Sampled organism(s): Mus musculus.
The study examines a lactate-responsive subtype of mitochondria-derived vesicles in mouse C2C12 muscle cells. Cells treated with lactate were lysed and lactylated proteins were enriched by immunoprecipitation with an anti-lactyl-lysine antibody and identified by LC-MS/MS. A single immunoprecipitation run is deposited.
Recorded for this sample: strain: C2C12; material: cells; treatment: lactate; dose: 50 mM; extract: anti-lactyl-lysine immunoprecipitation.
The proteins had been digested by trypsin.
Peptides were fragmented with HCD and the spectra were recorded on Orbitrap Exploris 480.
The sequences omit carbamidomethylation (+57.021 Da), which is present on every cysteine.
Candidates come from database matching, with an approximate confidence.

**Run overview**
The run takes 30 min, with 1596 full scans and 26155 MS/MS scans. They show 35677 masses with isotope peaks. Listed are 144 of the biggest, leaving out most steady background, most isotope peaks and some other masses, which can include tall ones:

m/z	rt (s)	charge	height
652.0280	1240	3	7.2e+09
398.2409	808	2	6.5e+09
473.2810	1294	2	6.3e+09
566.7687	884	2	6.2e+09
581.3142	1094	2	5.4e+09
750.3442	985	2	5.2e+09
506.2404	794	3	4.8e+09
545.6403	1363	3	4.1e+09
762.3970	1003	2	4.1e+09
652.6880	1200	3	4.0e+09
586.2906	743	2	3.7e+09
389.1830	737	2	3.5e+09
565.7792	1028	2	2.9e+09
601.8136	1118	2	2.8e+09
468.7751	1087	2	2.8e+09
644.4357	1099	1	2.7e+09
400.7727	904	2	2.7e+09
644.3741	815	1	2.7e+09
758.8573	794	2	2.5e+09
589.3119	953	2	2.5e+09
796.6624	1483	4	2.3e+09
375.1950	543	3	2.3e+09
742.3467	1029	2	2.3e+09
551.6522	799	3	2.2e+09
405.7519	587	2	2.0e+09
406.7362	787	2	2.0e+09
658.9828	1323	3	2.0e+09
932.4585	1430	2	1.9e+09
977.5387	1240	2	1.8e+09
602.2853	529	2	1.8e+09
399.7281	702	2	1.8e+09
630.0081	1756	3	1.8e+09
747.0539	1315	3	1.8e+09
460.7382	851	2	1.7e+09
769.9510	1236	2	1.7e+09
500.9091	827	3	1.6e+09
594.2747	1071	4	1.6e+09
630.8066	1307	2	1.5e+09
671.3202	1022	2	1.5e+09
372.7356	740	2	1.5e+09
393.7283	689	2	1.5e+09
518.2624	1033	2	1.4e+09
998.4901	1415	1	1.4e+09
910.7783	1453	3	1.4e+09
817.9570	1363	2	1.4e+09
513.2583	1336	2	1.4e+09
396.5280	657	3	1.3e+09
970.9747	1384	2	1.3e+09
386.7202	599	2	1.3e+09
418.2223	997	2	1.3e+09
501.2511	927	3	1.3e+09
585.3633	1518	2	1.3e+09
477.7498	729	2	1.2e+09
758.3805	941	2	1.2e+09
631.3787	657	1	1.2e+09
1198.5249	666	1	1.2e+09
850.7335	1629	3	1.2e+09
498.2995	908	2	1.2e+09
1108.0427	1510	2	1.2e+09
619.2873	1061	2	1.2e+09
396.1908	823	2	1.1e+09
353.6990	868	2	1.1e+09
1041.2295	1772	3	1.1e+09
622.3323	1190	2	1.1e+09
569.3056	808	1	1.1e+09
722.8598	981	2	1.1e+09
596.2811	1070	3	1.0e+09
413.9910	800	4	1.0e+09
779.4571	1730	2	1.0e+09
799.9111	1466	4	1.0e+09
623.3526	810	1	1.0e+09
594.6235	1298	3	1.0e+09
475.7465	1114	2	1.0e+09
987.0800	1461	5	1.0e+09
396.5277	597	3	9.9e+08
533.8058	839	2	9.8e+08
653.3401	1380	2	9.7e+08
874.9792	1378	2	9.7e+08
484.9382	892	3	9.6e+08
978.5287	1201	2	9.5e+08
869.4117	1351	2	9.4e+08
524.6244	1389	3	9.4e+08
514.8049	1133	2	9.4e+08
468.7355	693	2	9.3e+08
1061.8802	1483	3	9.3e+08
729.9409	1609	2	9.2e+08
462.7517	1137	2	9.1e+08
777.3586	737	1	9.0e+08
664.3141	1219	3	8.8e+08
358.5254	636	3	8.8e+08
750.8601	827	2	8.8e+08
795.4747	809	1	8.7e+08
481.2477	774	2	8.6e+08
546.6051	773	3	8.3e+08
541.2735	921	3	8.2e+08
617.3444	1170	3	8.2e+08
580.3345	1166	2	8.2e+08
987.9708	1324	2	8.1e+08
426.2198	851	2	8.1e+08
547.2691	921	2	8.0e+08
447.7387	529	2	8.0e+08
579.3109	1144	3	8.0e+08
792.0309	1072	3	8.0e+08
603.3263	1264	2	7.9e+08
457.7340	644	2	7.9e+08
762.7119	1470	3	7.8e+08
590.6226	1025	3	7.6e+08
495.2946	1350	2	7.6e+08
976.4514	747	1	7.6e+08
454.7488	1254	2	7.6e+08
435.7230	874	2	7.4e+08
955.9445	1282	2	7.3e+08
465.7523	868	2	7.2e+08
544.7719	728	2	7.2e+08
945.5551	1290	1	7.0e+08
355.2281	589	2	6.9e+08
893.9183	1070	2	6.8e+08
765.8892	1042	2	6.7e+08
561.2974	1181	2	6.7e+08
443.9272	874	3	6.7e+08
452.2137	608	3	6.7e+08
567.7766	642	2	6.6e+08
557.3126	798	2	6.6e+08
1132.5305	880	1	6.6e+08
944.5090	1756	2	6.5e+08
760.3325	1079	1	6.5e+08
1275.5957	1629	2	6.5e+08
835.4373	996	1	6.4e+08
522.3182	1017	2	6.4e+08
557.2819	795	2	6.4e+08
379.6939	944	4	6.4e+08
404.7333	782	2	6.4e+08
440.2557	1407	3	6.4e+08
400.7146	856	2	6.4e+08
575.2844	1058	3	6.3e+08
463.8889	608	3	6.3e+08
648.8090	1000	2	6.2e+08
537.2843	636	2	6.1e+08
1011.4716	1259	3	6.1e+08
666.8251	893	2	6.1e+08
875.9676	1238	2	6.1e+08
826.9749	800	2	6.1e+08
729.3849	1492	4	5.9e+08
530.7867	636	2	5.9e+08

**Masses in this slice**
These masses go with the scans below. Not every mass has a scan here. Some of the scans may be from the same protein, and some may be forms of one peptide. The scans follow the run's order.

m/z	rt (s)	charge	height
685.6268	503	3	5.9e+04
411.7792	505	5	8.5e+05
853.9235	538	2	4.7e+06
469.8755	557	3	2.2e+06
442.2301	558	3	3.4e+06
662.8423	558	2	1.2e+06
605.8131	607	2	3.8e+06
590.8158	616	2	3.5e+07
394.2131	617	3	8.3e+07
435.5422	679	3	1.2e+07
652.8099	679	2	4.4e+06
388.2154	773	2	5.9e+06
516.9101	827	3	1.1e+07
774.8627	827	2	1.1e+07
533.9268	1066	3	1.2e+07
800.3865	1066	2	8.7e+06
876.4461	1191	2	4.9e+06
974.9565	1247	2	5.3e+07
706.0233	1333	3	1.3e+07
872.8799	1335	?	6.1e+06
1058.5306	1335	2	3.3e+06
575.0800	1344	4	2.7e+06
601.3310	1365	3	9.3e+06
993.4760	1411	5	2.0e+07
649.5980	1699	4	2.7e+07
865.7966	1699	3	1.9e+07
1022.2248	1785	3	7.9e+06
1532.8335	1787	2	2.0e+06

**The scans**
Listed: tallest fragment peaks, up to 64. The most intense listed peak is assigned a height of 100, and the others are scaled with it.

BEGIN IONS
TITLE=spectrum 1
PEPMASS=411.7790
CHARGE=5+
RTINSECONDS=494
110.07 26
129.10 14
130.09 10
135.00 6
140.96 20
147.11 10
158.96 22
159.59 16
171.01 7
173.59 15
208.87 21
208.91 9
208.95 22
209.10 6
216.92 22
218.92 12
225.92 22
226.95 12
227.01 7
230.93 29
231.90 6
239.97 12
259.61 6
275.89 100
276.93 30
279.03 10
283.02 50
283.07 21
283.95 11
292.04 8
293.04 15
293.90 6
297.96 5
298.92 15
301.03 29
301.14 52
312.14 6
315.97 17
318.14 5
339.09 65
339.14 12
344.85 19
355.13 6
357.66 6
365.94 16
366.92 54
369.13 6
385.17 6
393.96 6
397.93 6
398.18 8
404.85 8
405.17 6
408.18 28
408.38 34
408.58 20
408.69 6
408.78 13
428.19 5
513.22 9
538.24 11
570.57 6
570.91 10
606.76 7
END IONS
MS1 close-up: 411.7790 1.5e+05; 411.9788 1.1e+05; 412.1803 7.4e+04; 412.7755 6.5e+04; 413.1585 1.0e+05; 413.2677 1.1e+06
Candidate: HAHGDSHTHGDRHECSSK (fairly high)
Ions assigned:
imm H: 110.07
y1-H2O: 129.10
y1-NH3: 130.09
y1: 147.11
b3++: 173.59
b2: 209.10
b5++: 259.61
b4-H2O: 385.17
y10+++: 404.85
precursor-H2O^5: 408.18
precursor-NH3^5: 408.38
precursor-NH3^5 13C: 408.58
precursor-NH3^5 13C2: 408.78
y13+++: 513.22
y9++: 538.24
y15+++: 570.57
y15+++ 13C: 570.91
y10++: 606.76

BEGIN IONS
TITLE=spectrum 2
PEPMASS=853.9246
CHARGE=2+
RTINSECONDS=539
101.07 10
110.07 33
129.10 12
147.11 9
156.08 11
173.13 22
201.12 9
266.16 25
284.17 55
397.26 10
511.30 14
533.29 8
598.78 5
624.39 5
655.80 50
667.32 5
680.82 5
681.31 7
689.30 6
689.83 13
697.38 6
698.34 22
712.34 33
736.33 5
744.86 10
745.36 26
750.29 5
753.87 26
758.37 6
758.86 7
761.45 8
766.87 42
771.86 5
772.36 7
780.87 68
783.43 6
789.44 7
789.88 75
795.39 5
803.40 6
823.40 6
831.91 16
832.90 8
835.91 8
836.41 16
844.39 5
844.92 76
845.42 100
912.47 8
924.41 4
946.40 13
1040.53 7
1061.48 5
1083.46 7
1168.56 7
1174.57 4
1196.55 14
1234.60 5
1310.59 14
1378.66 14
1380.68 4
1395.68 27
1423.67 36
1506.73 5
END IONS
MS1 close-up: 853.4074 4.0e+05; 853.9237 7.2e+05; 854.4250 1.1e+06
Candidate: TVQGSGHQEHINIHK with a sodium ion in place of a proton (+21.982 Da); the site is not settled (fairly high)
Ions assigned:
imm Q: 101.07
imm H: 110.07
y1-H2O: 129.10
y1: 147.11
a2: 173.13
b2: 201.12
y2-H2O: 266.16
y2: 284.17
y3: 397.26
y4: 511.30
b11++: 598.78
y5: 624.39
b12++: 655.80
b7: 667.32
y12++: 689.83
b13++: 712.34
y13-H2O++: 744.86
y13-NH3++: 745.36
y13++: 753.87
y6: 761.45
b14-H2O++: 771.86
b14-NH3++: 772.36
b14++: 780.87
b8: 795.39
y14++: 803.40
precursor-H2O++: 844.92
precursor-NH3++: 845.42
y7: 912.47
b9: 946.40
y8: 1040.53
b10: 1083.46
b11: 1196.55
y10: 1234.60
b12: 1310.59
y12: 1378.66
a13: 1395.68
b13: 1423.67
y13: 1506.73

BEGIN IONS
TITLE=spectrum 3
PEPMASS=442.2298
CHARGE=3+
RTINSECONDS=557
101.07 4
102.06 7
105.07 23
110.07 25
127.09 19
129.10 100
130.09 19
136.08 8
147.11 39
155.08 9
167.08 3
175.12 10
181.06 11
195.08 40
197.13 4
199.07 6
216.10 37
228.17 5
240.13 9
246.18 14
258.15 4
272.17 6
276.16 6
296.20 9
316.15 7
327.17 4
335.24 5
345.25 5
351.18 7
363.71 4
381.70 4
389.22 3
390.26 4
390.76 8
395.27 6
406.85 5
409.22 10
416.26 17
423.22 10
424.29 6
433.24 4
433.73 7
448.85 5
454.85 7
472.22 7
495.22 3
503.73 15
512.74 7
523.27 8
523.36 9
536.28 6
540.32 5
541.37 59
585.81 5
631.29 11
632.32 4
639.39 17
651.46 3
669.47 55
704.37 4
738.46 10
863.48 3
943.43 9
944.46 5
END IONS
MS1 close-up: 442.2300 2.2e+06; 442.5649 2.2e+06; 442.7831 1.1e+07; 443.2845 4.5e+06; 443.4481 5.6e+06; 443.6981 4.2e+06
Candidate: GPVKPQSPEEEK (high)
Ions assigned:
imm Q: 101.07
imm E: 102.06
a2: 127.09
y1-H2O: 129.10
y1-NH3: 130.09
y1: 147.11
b2: 155.08
y2-H2O: 258.15
y2: 276.16
y5++: 316.15
y11+++: 423.22
y8++: 472.22
y9++: 536.28
y10++: 585.81
y5: 631.29
y8: 943.43

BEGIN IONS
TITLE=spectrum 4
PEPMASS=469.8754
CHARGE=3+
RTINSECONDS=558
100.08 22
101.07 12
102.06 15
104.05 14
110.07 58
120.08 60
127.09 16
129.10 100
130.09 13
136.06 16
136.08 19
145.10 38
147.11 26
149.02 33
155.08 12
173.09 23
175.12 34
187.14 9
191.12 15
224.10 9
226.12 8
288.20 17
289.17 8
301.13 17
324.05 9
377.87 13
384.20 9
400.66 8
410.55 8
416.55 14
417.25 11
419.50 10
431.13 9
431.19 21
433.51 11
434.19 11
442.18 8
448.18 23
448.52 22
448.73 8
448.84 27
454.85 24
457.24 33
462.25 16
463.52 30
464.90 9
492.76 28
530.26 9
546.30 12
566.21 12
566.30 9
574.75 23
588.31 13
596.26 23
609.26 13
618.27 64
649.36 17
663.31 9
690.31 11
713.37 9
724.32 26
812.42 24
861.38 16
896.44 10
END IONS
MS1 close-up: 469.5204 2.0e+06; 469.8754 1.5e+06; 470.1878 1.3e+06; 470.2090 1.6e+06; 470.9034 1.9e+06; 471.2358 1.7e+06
Candidate: ATSGTEHQFCGGR (high)
Ions assigned:
imm Q: 101.07
imm E: 102.06
imm H: 110.07
imm F: 120.08
a2: 145.10
b2-H2O: 155.08
b2: 173.09
y1: 175.12
y7++: 431.19
y10++: 574.75
y5: 596.26
y11-H2O++: 609.26
y11++: 618.27
y6: 724.32
y7: 861.38

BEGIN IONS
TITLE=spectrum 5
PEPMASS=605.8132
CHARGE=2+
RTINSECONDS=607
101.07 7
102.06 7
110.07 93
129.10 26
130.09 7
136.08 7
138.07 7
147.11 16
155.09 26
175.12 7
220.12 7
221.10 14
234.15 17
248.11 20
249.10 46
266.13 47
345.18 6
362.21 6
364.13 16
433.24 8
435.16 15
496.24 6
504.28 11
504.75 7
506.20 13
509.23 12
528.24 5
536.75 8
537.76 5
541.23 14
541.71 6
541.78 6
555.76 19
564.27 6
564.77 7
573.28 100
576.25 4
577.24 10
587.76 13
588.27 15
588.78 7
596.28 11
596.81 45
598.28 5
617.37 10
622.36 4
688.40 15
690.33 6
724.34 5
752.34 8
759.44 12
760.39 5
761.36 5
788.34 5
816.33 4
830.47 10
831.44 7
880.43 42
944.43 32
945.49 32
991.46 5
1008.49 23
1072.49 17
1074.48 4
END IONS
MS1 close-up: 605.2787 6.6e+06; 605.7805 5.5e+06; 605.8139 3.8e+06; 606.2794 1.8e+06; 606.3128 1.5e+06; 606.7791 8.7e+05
Candidate: QHDAAALAAQSK (high)
Ions assigned:
a1: 101.07
imm H: 110.07
y1-H2O: 129.10
y1-NH3: 130.09
y1: 147.11
y2: 234.15
b2-H2O: 248.11
b2-NH3: 249.10
b2: 266.13
y3-NH3: 345.18
y3: 362.21
b3-NH3: 364.13
y4: 433.24
b4-NH3: 435.16
y5: 504.28
b5-NH3: 506.20
b6-NH3: 577.24
precursor-H2O++: 596.81
y6: 617.37
y7: 688.40
b7-NH3: 690.33
y8: 759.44
b8-NH3: 761.36
y9: 830.47

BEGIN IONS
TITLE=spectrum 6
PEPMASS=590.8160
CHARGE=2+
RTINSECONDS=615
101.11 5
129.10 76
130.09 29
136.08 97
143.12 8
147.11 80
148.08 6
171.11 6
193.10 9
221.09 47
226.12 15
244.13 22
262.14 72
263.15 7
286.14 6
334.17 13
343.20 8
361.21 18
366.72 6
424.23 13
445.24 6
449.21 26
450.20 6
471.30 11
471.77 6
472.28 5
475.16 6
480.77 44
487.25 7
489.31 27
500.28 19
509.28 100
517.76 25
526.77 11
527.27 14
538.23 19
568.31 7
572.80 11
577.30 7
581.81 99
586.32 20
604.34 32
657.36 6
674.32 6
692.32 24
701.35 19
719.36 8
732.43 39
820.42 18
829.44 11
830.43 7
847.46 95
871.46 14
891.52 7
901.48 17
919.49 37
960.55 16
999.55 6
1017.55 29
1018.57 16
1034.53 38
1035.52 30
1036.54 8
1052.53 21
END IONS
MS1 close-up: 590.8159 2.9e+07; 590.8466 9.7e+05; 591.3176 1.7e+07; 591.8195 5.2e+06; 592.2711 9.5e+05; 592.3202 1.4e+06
Candidate: YGIDKDKVDK (high)
Ions assigned:
imm K: 101.11
y1-H2O: 129.10
y1-NH3: 130.09
imm Y: 136.08
int(GI-CO): 143.12
y1: 147.11
int(GI): 171.11
a2: 193.10
b2: 221.09
y2-H2O: 244.13
y2: 262.14
int(GID): 286.14
b3: 334.17
y3-H2O: 343.20
y3: 361.21
y6++: 366.72
y7++: 424.23
b4: 449.21
y4-H2O: 471.30
y8-H2O++: 471.77
y4-NH3: 472.28
y8++: 480.77
int(DKDK): 487.25
y4: 489.31
y9-H2O++: 500.28
y9++: 509.28
b9++: 517.76
b5: 577.30
precursor-H2O++: 581.81
y5-H2O: 586.32
y5: 604.34
b6-H2O: 674.32
b6: 692.32
y6: 732.43
b7: 820.42
y7-H2O: 829.44
y7-NH3: 830.43
y7: 847.46
b8-H2O: 901.48
b8: 919.49
y8: 960.55
y9-H2O: 999.55
y9: 1017.55
b9: 1034.53

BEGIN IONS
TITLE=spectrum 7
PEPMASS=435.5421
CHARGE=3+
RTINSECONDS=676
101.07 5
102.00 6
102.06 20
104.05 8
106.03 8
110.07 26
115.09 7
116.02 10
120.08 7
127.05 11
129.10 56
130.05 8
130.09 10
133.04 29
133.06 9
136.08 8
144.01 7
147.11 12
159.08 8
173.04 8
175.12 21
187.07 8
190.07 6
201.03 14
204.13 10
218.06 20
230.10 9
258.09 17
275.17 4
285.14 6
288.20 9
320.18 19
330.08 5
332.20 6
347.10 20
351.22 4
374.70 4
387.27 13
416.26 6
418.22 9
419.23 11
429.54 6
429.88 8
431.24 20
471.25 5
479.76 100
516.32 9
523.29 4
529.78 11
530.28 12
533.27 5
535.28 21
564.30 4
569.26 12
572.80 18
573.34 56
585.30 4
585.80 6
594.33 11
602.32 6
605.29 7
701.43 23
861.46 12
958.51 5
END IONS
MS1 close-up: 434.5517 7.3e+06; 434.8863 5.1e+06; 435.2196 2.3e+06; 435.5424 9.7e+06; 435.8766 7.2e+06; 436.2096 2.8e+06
Candidate: CGEPCKGEVLR (high)
Ions assigned:
imm E: 102.06
a1: 133.04
int(GE-CO): 159.08
y1: 175.12
int(GE): 187.07
a2: 190.07
b2: 218.06
int(PC-CO): 230.10
int(PC): 258.09
y2: 288.20
y8+++: 320.18
b3: 347.10
y6++: 351.22
y3: 387.27
precursor-H2O+++: 429.54
precursor-H2O+++ 13C: 429.88
y7++: 431.24
y8-NH3++: 471.25
y8++: 479.76
y4: 516.32
y9-H2O++: 535.28
y10++: 572.80
y5: 573.34
y6: 701.43
y7: 861.46
y8: 958.51

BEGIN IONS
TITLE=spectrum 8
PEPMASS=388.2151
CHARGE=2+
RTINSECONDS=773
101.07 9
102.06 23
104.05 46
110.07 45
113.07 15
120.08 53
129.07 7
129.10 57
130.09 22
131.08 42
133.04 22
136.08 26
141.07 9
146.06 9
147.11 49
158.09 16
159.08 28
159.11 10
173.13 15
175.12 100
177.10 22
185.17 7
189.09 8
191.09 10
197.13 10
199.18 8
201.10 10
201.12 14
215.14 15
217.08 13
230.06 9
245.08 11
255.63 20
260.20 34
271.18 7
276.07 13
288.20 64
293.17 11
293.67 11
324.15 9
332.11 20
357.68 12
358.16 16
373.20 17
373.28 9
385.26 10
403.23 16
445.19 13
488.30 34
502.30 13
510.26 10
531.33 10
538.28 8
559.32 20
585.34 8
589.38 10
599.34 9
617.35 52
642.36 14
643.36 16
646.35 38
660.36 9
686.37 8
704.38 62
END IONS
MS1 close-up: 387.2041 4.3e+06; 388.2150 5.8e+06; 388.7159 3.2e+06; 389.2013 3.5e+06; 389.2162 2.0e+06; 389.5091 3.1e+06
Candidate: ASEDIIK (high)
Ions assigned:
imm E: 102.06
y1-H2O: 129.10
y1-NH3: 130.09
a2: 131.08
b2-H2O: 141.07
y1: 147.11
b2: 159.08
y2: 260.20
int(SED): 332.11
int(EDI): 358.16
y3: 373.28
y5-H2O: 599.34
y5: 617.35
y6-H2O: 686.37
y6: 704.38

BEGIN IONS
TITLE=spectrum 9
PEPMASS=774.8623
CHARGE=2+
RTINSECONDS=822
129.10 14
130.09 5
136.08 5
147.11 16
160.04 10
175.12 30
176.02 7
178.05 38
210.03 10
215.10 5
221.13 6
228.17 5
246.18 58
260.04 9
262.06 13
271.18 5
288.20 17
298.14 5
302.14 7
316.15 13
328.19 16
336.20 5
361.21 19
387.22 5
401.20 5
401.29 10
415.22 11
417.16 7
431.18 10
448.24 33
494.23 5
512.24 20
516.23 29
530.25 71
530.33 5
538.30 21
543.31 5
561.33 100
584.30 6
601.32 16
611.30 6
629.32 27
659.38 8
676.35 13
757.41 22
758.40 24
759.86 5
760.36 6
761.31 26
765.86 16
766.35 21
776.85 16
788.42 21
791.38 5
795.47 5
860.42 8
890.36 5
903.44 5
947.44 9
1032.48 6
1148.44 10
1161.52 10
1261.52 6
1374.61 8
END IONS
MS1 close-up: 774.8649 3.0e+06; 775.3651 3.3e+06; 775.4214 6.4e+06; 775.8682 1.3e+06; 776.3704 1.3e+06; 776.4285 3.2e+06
Candidate: SSGREEDEEELLR (high)
Ions assigned:
y1: 175.12
y2-NH3: 271.18
y2: 288.20
y3: 401.29
y4: 530.33
y5: 659.38
b7: 761.31
precursor-H2O++: 765.86
precursor-NH3++: 766.35
y6: 788.42
b8: 890.36
y7: 903.44
y8: 1032.48
b10: 1148.44
y9: 1161.52
b11: 1261.52
b12: 1374.61

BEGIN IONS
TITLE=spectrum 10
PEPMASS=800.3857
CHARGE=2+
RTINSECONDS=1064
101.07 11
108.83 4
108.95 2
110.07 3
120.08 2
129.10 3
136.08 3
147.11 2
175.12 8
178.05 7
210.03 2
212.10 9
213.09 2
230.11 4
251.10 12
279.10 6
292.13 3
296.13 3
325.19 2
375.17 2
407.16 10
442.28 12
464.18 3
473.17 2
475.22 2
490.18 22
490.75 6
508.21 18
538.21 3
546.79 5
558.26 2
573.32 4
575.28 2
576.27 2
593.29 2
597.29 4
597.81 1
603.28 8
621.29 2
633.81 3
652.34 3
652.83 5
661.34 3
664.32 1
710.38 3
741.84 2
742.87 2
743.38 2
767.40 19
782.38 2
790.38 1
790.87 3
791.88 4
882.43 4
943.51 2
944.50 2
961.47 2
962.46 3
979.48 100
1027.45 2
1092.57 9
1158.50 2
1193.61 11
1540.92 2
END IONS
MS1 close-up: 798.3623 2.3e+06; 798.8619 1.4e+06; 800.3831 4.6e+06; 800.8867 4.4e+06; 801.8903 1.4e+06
Candidate: DYQTLPDGHMPAVR (high)
Ions assigned:
imm Q: 101.07
imm H: 110.07
imm Y: 136.08
y1: 175.12
int(QT-H2O): 212.10
int(PD): 213.09
int(QT): 230.11
a2: 251.10
b2: 279.10
int(YQ): 292.13
b3: 407.16
y4: 442.28
b4: 508.21
int(PDGHM): 538.21
y10++: 546.79
y5: 573.32
a5: 593.29
b5-H2O: 603.28
b5: 621.29
y12-H2O++: 652.34
y12-NH3++: 652.83
y12++: 661.34
y6: 710.38
y13++: 742.87
y7: 767.40
precursor-NH3++: 791.88
y8: 882.43
y9-H2O: 961.47
y9-NH3: 962.46
y9: 979.48
b9: 1027.45
y10: 1092.57
y11: 1193.61

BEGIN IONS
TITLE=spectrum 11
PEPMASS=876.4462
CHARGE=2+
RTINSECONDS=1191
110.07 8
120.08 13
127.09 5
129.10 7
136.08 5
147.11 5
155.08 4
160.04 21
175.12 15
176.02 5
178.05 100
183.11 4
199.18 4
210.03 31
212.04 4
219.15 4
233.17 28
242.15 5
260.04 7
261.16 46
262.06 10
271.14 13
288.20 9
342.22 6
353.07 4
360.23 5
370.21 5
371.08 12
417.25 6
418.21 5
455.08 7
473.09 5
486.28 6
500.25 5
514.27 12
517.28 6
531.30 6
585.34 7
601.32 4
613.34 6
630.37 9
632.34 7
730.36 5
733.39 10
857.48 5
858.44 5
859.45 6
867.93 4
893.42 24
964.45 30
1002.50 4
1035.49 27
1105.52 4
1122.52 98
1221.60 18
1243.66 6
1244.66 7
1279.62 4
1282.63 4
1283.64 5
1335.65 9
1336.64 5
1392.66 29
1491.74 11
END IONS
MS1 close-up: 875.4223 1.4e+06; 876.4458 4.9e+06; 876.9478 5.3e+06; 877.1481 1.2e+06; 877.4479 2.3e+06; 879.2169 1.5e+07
Candidate: IFVGNVSAACTSQELR (high)
Ions assigned:
imm F: 120.08
y1: 175.12
a2: 233.17
b2: 261.16
int(VGN): 271.14
y2: 288.20
b3-H2O: 342.22
b3: 360.23
b4: 417.25
int(FVGN): 418.21
b5-NH3: 514.27
b5: 531.30
b6-NH3: 613.34
b6: 630.37
y5: 632.34
y6: 733.39
precursor-NH3++: 867.93
y7: 893.42
y8: 964.45
y9: 1035.49
y10: 1122.52
y11: 1221.60
b13: 1335.65
y13: 1392.66
y14: 1491.74

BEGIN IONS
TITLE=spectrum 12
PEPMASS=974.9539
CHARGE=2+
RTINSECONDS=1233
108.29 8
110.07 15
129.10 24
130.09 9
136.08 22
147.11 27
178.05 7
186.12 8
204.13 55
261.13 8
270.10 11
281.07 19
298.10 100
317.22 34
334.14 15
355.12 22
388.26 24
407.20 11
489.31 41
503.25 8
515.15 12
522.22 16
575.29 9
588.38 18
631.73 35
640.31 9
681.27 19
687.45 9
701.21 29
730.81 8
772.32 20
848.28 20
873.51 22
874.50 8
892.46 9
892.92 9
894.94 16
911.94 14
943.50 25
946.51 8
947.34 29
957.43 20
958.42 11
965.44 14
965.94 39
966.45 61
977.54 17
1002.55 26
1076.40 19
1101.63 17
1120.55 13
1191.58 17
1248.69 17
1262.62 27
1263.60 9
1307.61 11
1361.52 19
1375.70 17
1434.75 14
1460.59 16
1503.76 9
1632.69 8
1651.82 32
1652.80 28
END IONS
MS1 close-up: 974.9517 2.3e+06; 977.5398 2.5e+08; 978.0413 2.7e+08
Candidate: CHGCGEFVEGEVVTALGK (high)
Ions assigned:
imm H: 110.07
y1-H2O: 129.10
y1-NH3: 130.09
y1: 147.11
y2-H2O: 186.12
y2: 204.13
a2: 270.10
b2: 298.10
y3: 317.22
b3: 355.12
y4: 388.26
y5: 489.31
b4: 515.15
y6: 588.38
b11++: 631.73
b12++: 681.27
y7: 687.45
b6: 701.21
b13++: 730.81
b14-H2O++: 772.32
b7: 848.28
y9: 873.51
y17++: 894.94
b8: 947.34
precursor-H2O++: 965.94
precursor-NH3++: 966.45
y10: 1002.55
b9: 1076.40
y11: 1101.63
y12: 1248.69
b12: 1361.52
y14: 1434.75
b13: 1460.59
b15: 1632.69
y16: 1651.82

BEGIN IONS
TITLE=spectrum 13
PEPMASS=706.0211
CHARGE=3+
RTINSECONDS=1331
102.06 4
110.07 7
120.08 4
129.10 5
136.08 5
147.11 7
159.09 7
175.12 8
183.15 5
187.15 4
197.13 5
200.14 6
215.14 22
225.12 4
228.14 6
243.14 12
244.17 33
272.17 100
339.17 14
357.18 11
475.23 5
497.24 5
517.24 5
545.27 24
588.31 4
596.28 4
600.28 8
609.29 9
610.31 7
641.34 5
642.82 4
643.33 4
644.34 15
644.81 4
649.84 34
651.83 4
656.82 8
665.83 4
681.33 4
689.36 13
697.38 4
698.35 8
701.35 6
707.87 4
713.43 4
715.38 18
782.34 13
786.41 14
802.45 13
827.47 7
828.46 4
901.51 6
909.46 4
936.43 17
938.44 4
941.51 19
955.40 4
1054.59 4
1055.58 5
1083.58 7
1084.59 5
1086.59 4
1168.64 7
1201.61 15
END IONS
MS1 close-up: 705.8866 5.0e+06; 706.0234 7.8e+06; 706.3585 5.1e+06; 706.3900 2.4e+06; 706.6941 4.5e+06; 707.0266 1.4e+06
Candidate: IETDHWPGPPSLAAVGTDPR (high)
Ions assigned:
imm E: 102.06
imm H: 110.07
imm W: 159.09
y1: 175.12
a2: 215.14
b2-H2O: 225.12
int(AVG): 228.14
b2: 243.14
y2: 272.17
int(GPPS): 339.17
b9++: 517.24
y5: 545.27
b5: 596.28
b11-H2O++: 600.28
b11++: 609.29
y6: 644.34
b12-H2O++: 656.82
b12++: 665.83
y7-NH3: 698.35
b13++: 701.35
y7: 715.38
b6: 782.34
y8: 786.41
b8: 936.43
y11: 1083.58
Probable second peptide in the scan: ELNLNNIENIPK (2+), giving y1 147.11, y2 244.17, b3 357.18, y6 713.43, y7 827.47, y8 941.51, y9 1054.59, y10 1168.64

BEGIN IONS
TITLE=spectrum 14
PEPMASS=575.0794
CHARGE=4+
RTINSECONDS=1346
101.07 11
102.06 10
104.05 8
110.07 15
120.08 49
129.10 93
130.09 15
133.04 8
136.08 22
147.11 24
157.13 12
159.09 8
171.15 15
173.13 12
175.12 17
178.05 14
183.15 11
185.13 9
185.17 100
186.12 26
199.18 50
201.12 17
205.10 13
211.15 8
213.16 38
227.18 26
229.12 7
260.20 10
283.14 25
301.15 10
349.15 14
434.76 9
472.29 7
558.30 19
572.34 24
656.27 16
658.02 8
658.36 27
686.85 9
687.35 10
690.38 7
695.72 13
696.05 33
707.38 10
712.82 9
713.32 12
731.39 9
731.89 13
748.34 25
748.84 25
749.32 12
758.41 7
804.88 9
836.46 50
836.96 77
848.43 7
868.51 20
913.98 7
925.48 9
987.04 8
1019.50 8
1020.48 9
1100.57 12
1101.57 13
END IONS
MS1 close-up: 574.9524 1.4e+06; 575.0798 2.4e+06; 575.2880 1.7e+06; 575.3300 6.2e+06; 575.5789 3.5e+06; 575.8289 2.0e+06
Candidate: LVIN[Deamidated]GKPITIFQERDPTNIK (fairly high)
Ions assigned:
imm Q: 101.07
imm E: 102.06
imm F: 120.08
y1-H2O: 129.10
y1-NH3: 130.09
y1: 147.11
a2: 185.17
b2: 213.16
y2: 260.20
int(N[Deamidated]GK): 301.15
y5: 572.34
y17+++: 658.02
y18+++: 695.72
y12++: 731.39
y14++: 836.46
y14++ 13C: 836.96
y9: 1100.57

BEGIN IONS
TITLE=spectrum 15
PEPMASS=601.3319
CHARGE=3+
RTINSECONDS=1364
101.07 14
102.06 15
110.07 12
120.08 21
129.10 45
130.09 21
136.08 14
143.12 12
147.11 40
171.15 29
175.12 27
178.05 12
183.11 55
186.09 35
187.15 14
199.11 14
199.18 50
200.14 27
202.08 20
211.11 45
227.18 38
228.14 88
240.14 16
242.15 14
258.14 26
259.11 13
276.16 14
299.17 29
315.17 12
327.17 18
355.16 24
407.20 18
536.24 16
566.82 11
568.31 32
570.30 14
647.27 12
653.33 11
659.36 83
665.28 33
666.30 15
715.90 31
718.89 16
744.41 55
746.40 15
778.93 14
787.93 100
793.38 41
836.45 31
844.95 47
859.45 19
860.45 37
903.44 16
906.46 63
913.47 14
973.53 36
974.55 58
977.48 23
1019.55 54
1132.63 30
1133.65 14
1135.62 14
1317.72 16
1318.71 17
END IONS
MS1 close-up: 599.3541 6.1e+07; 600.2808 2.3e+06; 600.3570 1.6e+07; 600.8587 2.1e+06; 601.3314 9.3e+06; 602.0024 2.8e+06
Candidate: LNSGLGQLILKEEMEK (high)
Ions assigned:
imm Q: 101.07
imm E: 102.06
y1-H2O: 129.10
y1-NH3: 130.09
y1: 147.11
int(GQ): 186.09
int(LI-CO): 199.18
a2: 200.14
int(NS): 202.08
b2-NH3: 211.11
int(LI): 227.18
b2: 228.14
int(QL): 242.15
y2-H2O: 258.14
int(NSG): 259.11
y2: 276.16
int(LGQ): 299.17
b3: 315.17
b4-NH3: 355.16
y3: 407.20
y4: 536.24
y9++: 566.82
y5-H2O: 647.27
b7-NH3: 653.33
y11++: 659.36
y5: 665.28
y12++: 715.90
y13++: 744.41
y14-H2O++: 778.93
y14++: 787.93
y6: 793.38
y15-NH3++: 836.45
y15++: 844.95
y7: 906.46
y8: 1019.55
y9: 1132.63
y11: 1317.72
y11 13C: 1318.71

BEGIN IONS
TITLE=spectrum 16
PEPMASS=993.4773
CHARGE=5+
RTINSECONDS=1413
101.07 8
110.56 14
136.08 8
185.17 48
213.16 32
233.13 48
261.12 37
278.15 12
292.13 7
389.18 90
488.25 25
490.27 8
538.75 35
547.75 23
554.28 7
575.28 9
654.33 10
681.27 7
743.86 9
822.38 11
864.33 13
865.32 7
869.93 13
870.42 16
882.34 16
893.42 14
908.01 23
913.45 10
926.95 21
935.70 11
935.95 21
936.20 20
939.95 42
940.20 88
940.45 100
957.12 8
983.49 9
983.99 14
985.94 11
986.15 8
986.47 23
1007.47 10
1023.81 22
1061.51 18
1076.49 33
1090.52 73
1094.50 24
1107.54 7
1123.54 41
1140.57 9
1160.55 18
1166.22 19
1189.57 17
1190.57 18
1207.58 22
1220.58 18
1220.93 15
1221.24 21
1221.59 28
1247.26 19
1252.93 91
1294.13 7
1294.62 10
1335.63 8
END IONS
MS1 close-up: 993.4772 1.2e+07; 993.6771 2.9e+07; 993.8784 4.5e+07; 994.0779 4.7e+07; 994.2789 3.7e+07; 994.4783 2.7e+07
Candidate: none found

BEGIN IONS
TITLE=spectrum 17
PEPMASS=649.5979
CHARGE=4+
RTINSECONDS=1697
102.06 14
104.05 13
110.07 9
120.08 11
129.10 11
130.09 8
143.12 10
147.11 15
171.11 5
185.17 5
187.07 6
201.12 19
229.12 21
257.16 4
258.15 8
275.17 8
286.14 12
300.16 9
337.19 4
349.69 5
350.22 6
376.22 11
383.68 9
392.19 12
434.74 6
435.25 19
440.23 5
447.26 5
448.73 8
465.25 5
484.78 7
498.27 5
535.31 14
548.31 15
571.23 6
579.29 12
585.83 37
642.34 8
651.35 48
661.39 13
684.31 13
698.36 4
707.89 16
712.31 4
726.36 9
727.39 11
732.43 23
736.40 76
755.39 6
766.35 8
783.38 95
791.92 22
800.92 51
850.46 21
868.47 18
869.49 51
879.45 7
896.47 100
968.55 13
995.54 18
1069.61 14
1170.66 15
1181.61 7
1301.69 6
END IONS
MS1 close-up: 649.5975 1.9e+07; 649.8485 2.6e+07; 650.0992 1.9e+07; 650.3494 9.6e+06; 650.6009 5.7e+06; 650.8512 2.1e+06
Candidate: VIHDNFGIVEGLMTTVHAITATQK (high)
Ions assigned:
imm E: 102.06
imm M: 104.05
imm H: 110.07
imm F: 120.08
y1-H2O: 129.10
y1-NH3: 130.09
int(GI-CO): 143.12
y1: 147.11
int(GI): 171.11
a2: 185.17
int(EG): 187.07
int(TV): 201.12
int(VE): 229.12
y2-H2O: 257.16
y2-NH3: 258.15
y2: 275.17
int(VEG): 286.14
int(EGL): 300.16
b3: 350.22
y3: 376.22
b7-NH3++: 383.68
b7++: 392.19
y8++: 435.25
y4: 447.26
b8++: 448.73
b4: 465.25
y9++: 484.78
b9++: 498.27
y10++: 535.31
y5: 548.31
b5: 579.29
y11++: 585.83
y12-H2O++: 642.34
y12++: 651.35
y6: 661.39
a6: 698.36
y13++: 707.89
b6: 726.36
y14-H2O++: 727.39
y7: 732.43
y14++: 736.40
a7: 755.39
b7-NH3: 766.35
b7: 783.38
y15-H2O++: 791.92
y15++: 800.92
y16++: 850.46
a8: 868.47
y8: 869.49
b8-NH3: 879.45
b8: 896.47
y9: 968.55
b9: 995.54
y10: 1069.61
y11: 1170.66
b11: 1181.61
y12: 1301.69

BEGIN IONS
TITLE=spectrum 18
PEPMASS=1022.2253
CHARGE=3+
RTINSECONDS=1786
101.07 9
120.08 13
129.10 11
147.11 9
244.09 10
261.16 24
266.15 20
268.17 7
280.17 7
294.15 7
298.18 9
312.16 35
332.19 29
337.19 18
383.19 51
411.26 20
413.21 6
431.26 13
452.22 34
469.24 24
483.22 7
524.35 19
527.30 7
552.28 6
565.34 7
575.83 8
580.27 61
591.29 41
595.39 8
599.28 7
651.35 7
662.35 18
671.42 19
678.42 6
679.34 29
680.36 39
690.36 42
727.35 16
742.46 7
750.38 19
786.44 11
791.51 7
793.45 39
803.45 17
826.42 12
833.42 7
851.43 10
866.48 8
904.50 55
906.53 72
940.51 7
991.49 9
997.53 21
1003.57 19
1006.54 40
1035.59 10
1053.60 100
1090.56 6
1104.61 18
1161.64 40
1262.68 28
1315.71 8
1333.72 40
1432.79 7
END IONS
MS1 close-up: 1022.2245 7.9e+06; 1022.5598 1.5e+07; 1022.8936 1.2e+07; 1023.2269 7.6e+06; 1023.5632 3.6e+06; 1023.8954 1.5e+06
Candidate: DPVAPTVLIFPPAADQVATGTVTIVCVANK (high)
Ions assigned:
imm Q: 101.07
imm F: 120.08
y1-H2O: 129.10
y1: 147.11
int(DQ): 244.09
y2: 261.16
int(PPA): 266.15
int(PVA): 268.17
int(PTV-H2O): 280.17
b3-H2O: 294.15
int(PTV): 298.18
b3: 312.16
y3: 332.19
int(PPAA): 337.19
b4: 383.19
int(PTVL): 411.26
y4: 431.26
int(PPAAD): 452.22
int(PAADQ): 483.22
int(PTVLI): 524.35
int(PVAPTV): 565.34
int(PPAADQ): 580.27
y5: 591.29
b7-H2O: 662.35
int(PTVLIF): 671.42
b7: 680.36
y6: 690.36
b8: 793.45
y7: 803.45
y8: 904.50
b9: 906.53
y20-H2O++: 997.53
y9: 1003.57
y20++: 1006.54
b10-H2O: 1035.59
b10: 1053.60
y10: 1104.61
y11: 1161.64
y12: 1262.68
y13-H2O: 1315.71
y13: 1333.72
y14: 1432.79

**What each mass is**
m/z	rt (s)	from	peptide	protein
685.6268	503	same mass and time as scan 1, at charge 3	HAHGDSHTHGDRHECSSK	Slc39a7
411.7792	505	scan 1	HAHGDSHTHGDRHECSSK	Slc39a7
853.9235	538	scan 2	TVQGSGHQEHINIHK + a sodium ion in place of a proton (+21.982 Da) (site open)	Cttn
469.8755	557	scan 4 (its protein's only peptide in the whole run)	ATSGTEHQFCGGR	Pcolce (rests on one peptide)
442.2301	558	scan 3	GPVKPQSPEEEK	Slc39a7
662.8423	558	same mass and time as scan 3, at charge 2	GPVKPQSPEEEK	Slc39a7
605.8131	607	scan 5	QHDAAALAAQSK	a variant or close relative of Ablim1
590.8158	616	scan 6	YGIDKDKVDK	Cttn
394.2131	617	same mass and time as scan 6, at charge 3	YGIDKDKVDK	Cttn
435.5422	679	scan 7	CGEPCKGEVLR	Ablim1
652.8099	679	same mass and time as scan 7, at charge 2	CGEPCKGEVLR	Ablim1
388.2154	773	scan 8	ASEDIIK	Ablim1 (or a close relative)
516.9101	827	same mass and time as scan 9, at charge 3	SSGREEDEEELLR	Ablim1
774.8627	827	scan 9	SSGREEDEEELLR	Ablim1
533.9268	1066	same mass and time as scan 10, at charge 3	DYQTLPDGHMPAVR	Ablim1
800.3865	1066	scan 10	DYQTLPDGHMPAVR	Ablim1
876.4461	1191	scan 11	IFVGNVSAACTSQELR	Rbm14
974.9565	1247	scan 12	CHGCGEFVEGEVVTALGK	Ablim1
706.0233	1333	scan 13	IETDHWPGPPSLAAVGTDPR	Ablim1
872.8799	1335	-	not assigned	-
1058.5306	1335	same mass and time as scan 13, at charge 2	IETDHWPGPPSLAAVGTDPR	Ablim1
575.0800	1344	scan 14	LVIN[Deamidated]GKPITIFQERDPTNIK	Gapdh
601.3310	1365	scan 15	LNSGLGQLILKEEMEK	Ablim1
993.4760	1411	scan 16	not assigned	-
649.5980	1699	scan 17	VIHDNFGIVEGLMTTVHAITATQK	Gapdh
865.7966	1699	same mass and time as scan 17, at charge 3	VIHDNFGIVEGLMTTVHAITATQK	Gapdh
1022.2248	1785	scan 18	DPVAPTVLIFPPAADQVATGTVTIVCVANK	-
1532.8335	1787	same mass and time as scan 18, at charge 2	DPVAPTVLIFPPAADQVATGTVTIVCVANK	-

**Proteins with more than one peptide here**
- Scans 1 and 3: 2 peptides of Zinc transporter SLC39A7 (Slc39a7, Q31125). These scans cover residues 262-279 and 306-317 of its 476 residues.
- Scans 2 and 6: 2 peptides of Src substrate cortactin (Cttn, Q60598). These scans cover residues 43-57 and 199-208 of its 546 residues.
- Scans 5, 7, 8, 9, 10, 12, 13 and 15: 8 peptides of Actin-binding LIM protein 1 (Ablim1, Q8K4G5) or of its close relatives.
- Scans 14 and 17: 2 peptides of Glyceraldehyde-3-phosphate dehydrogenase (Gapdh, P16858). These scans cover residues 65-84 and 161-184 of its 333 residues.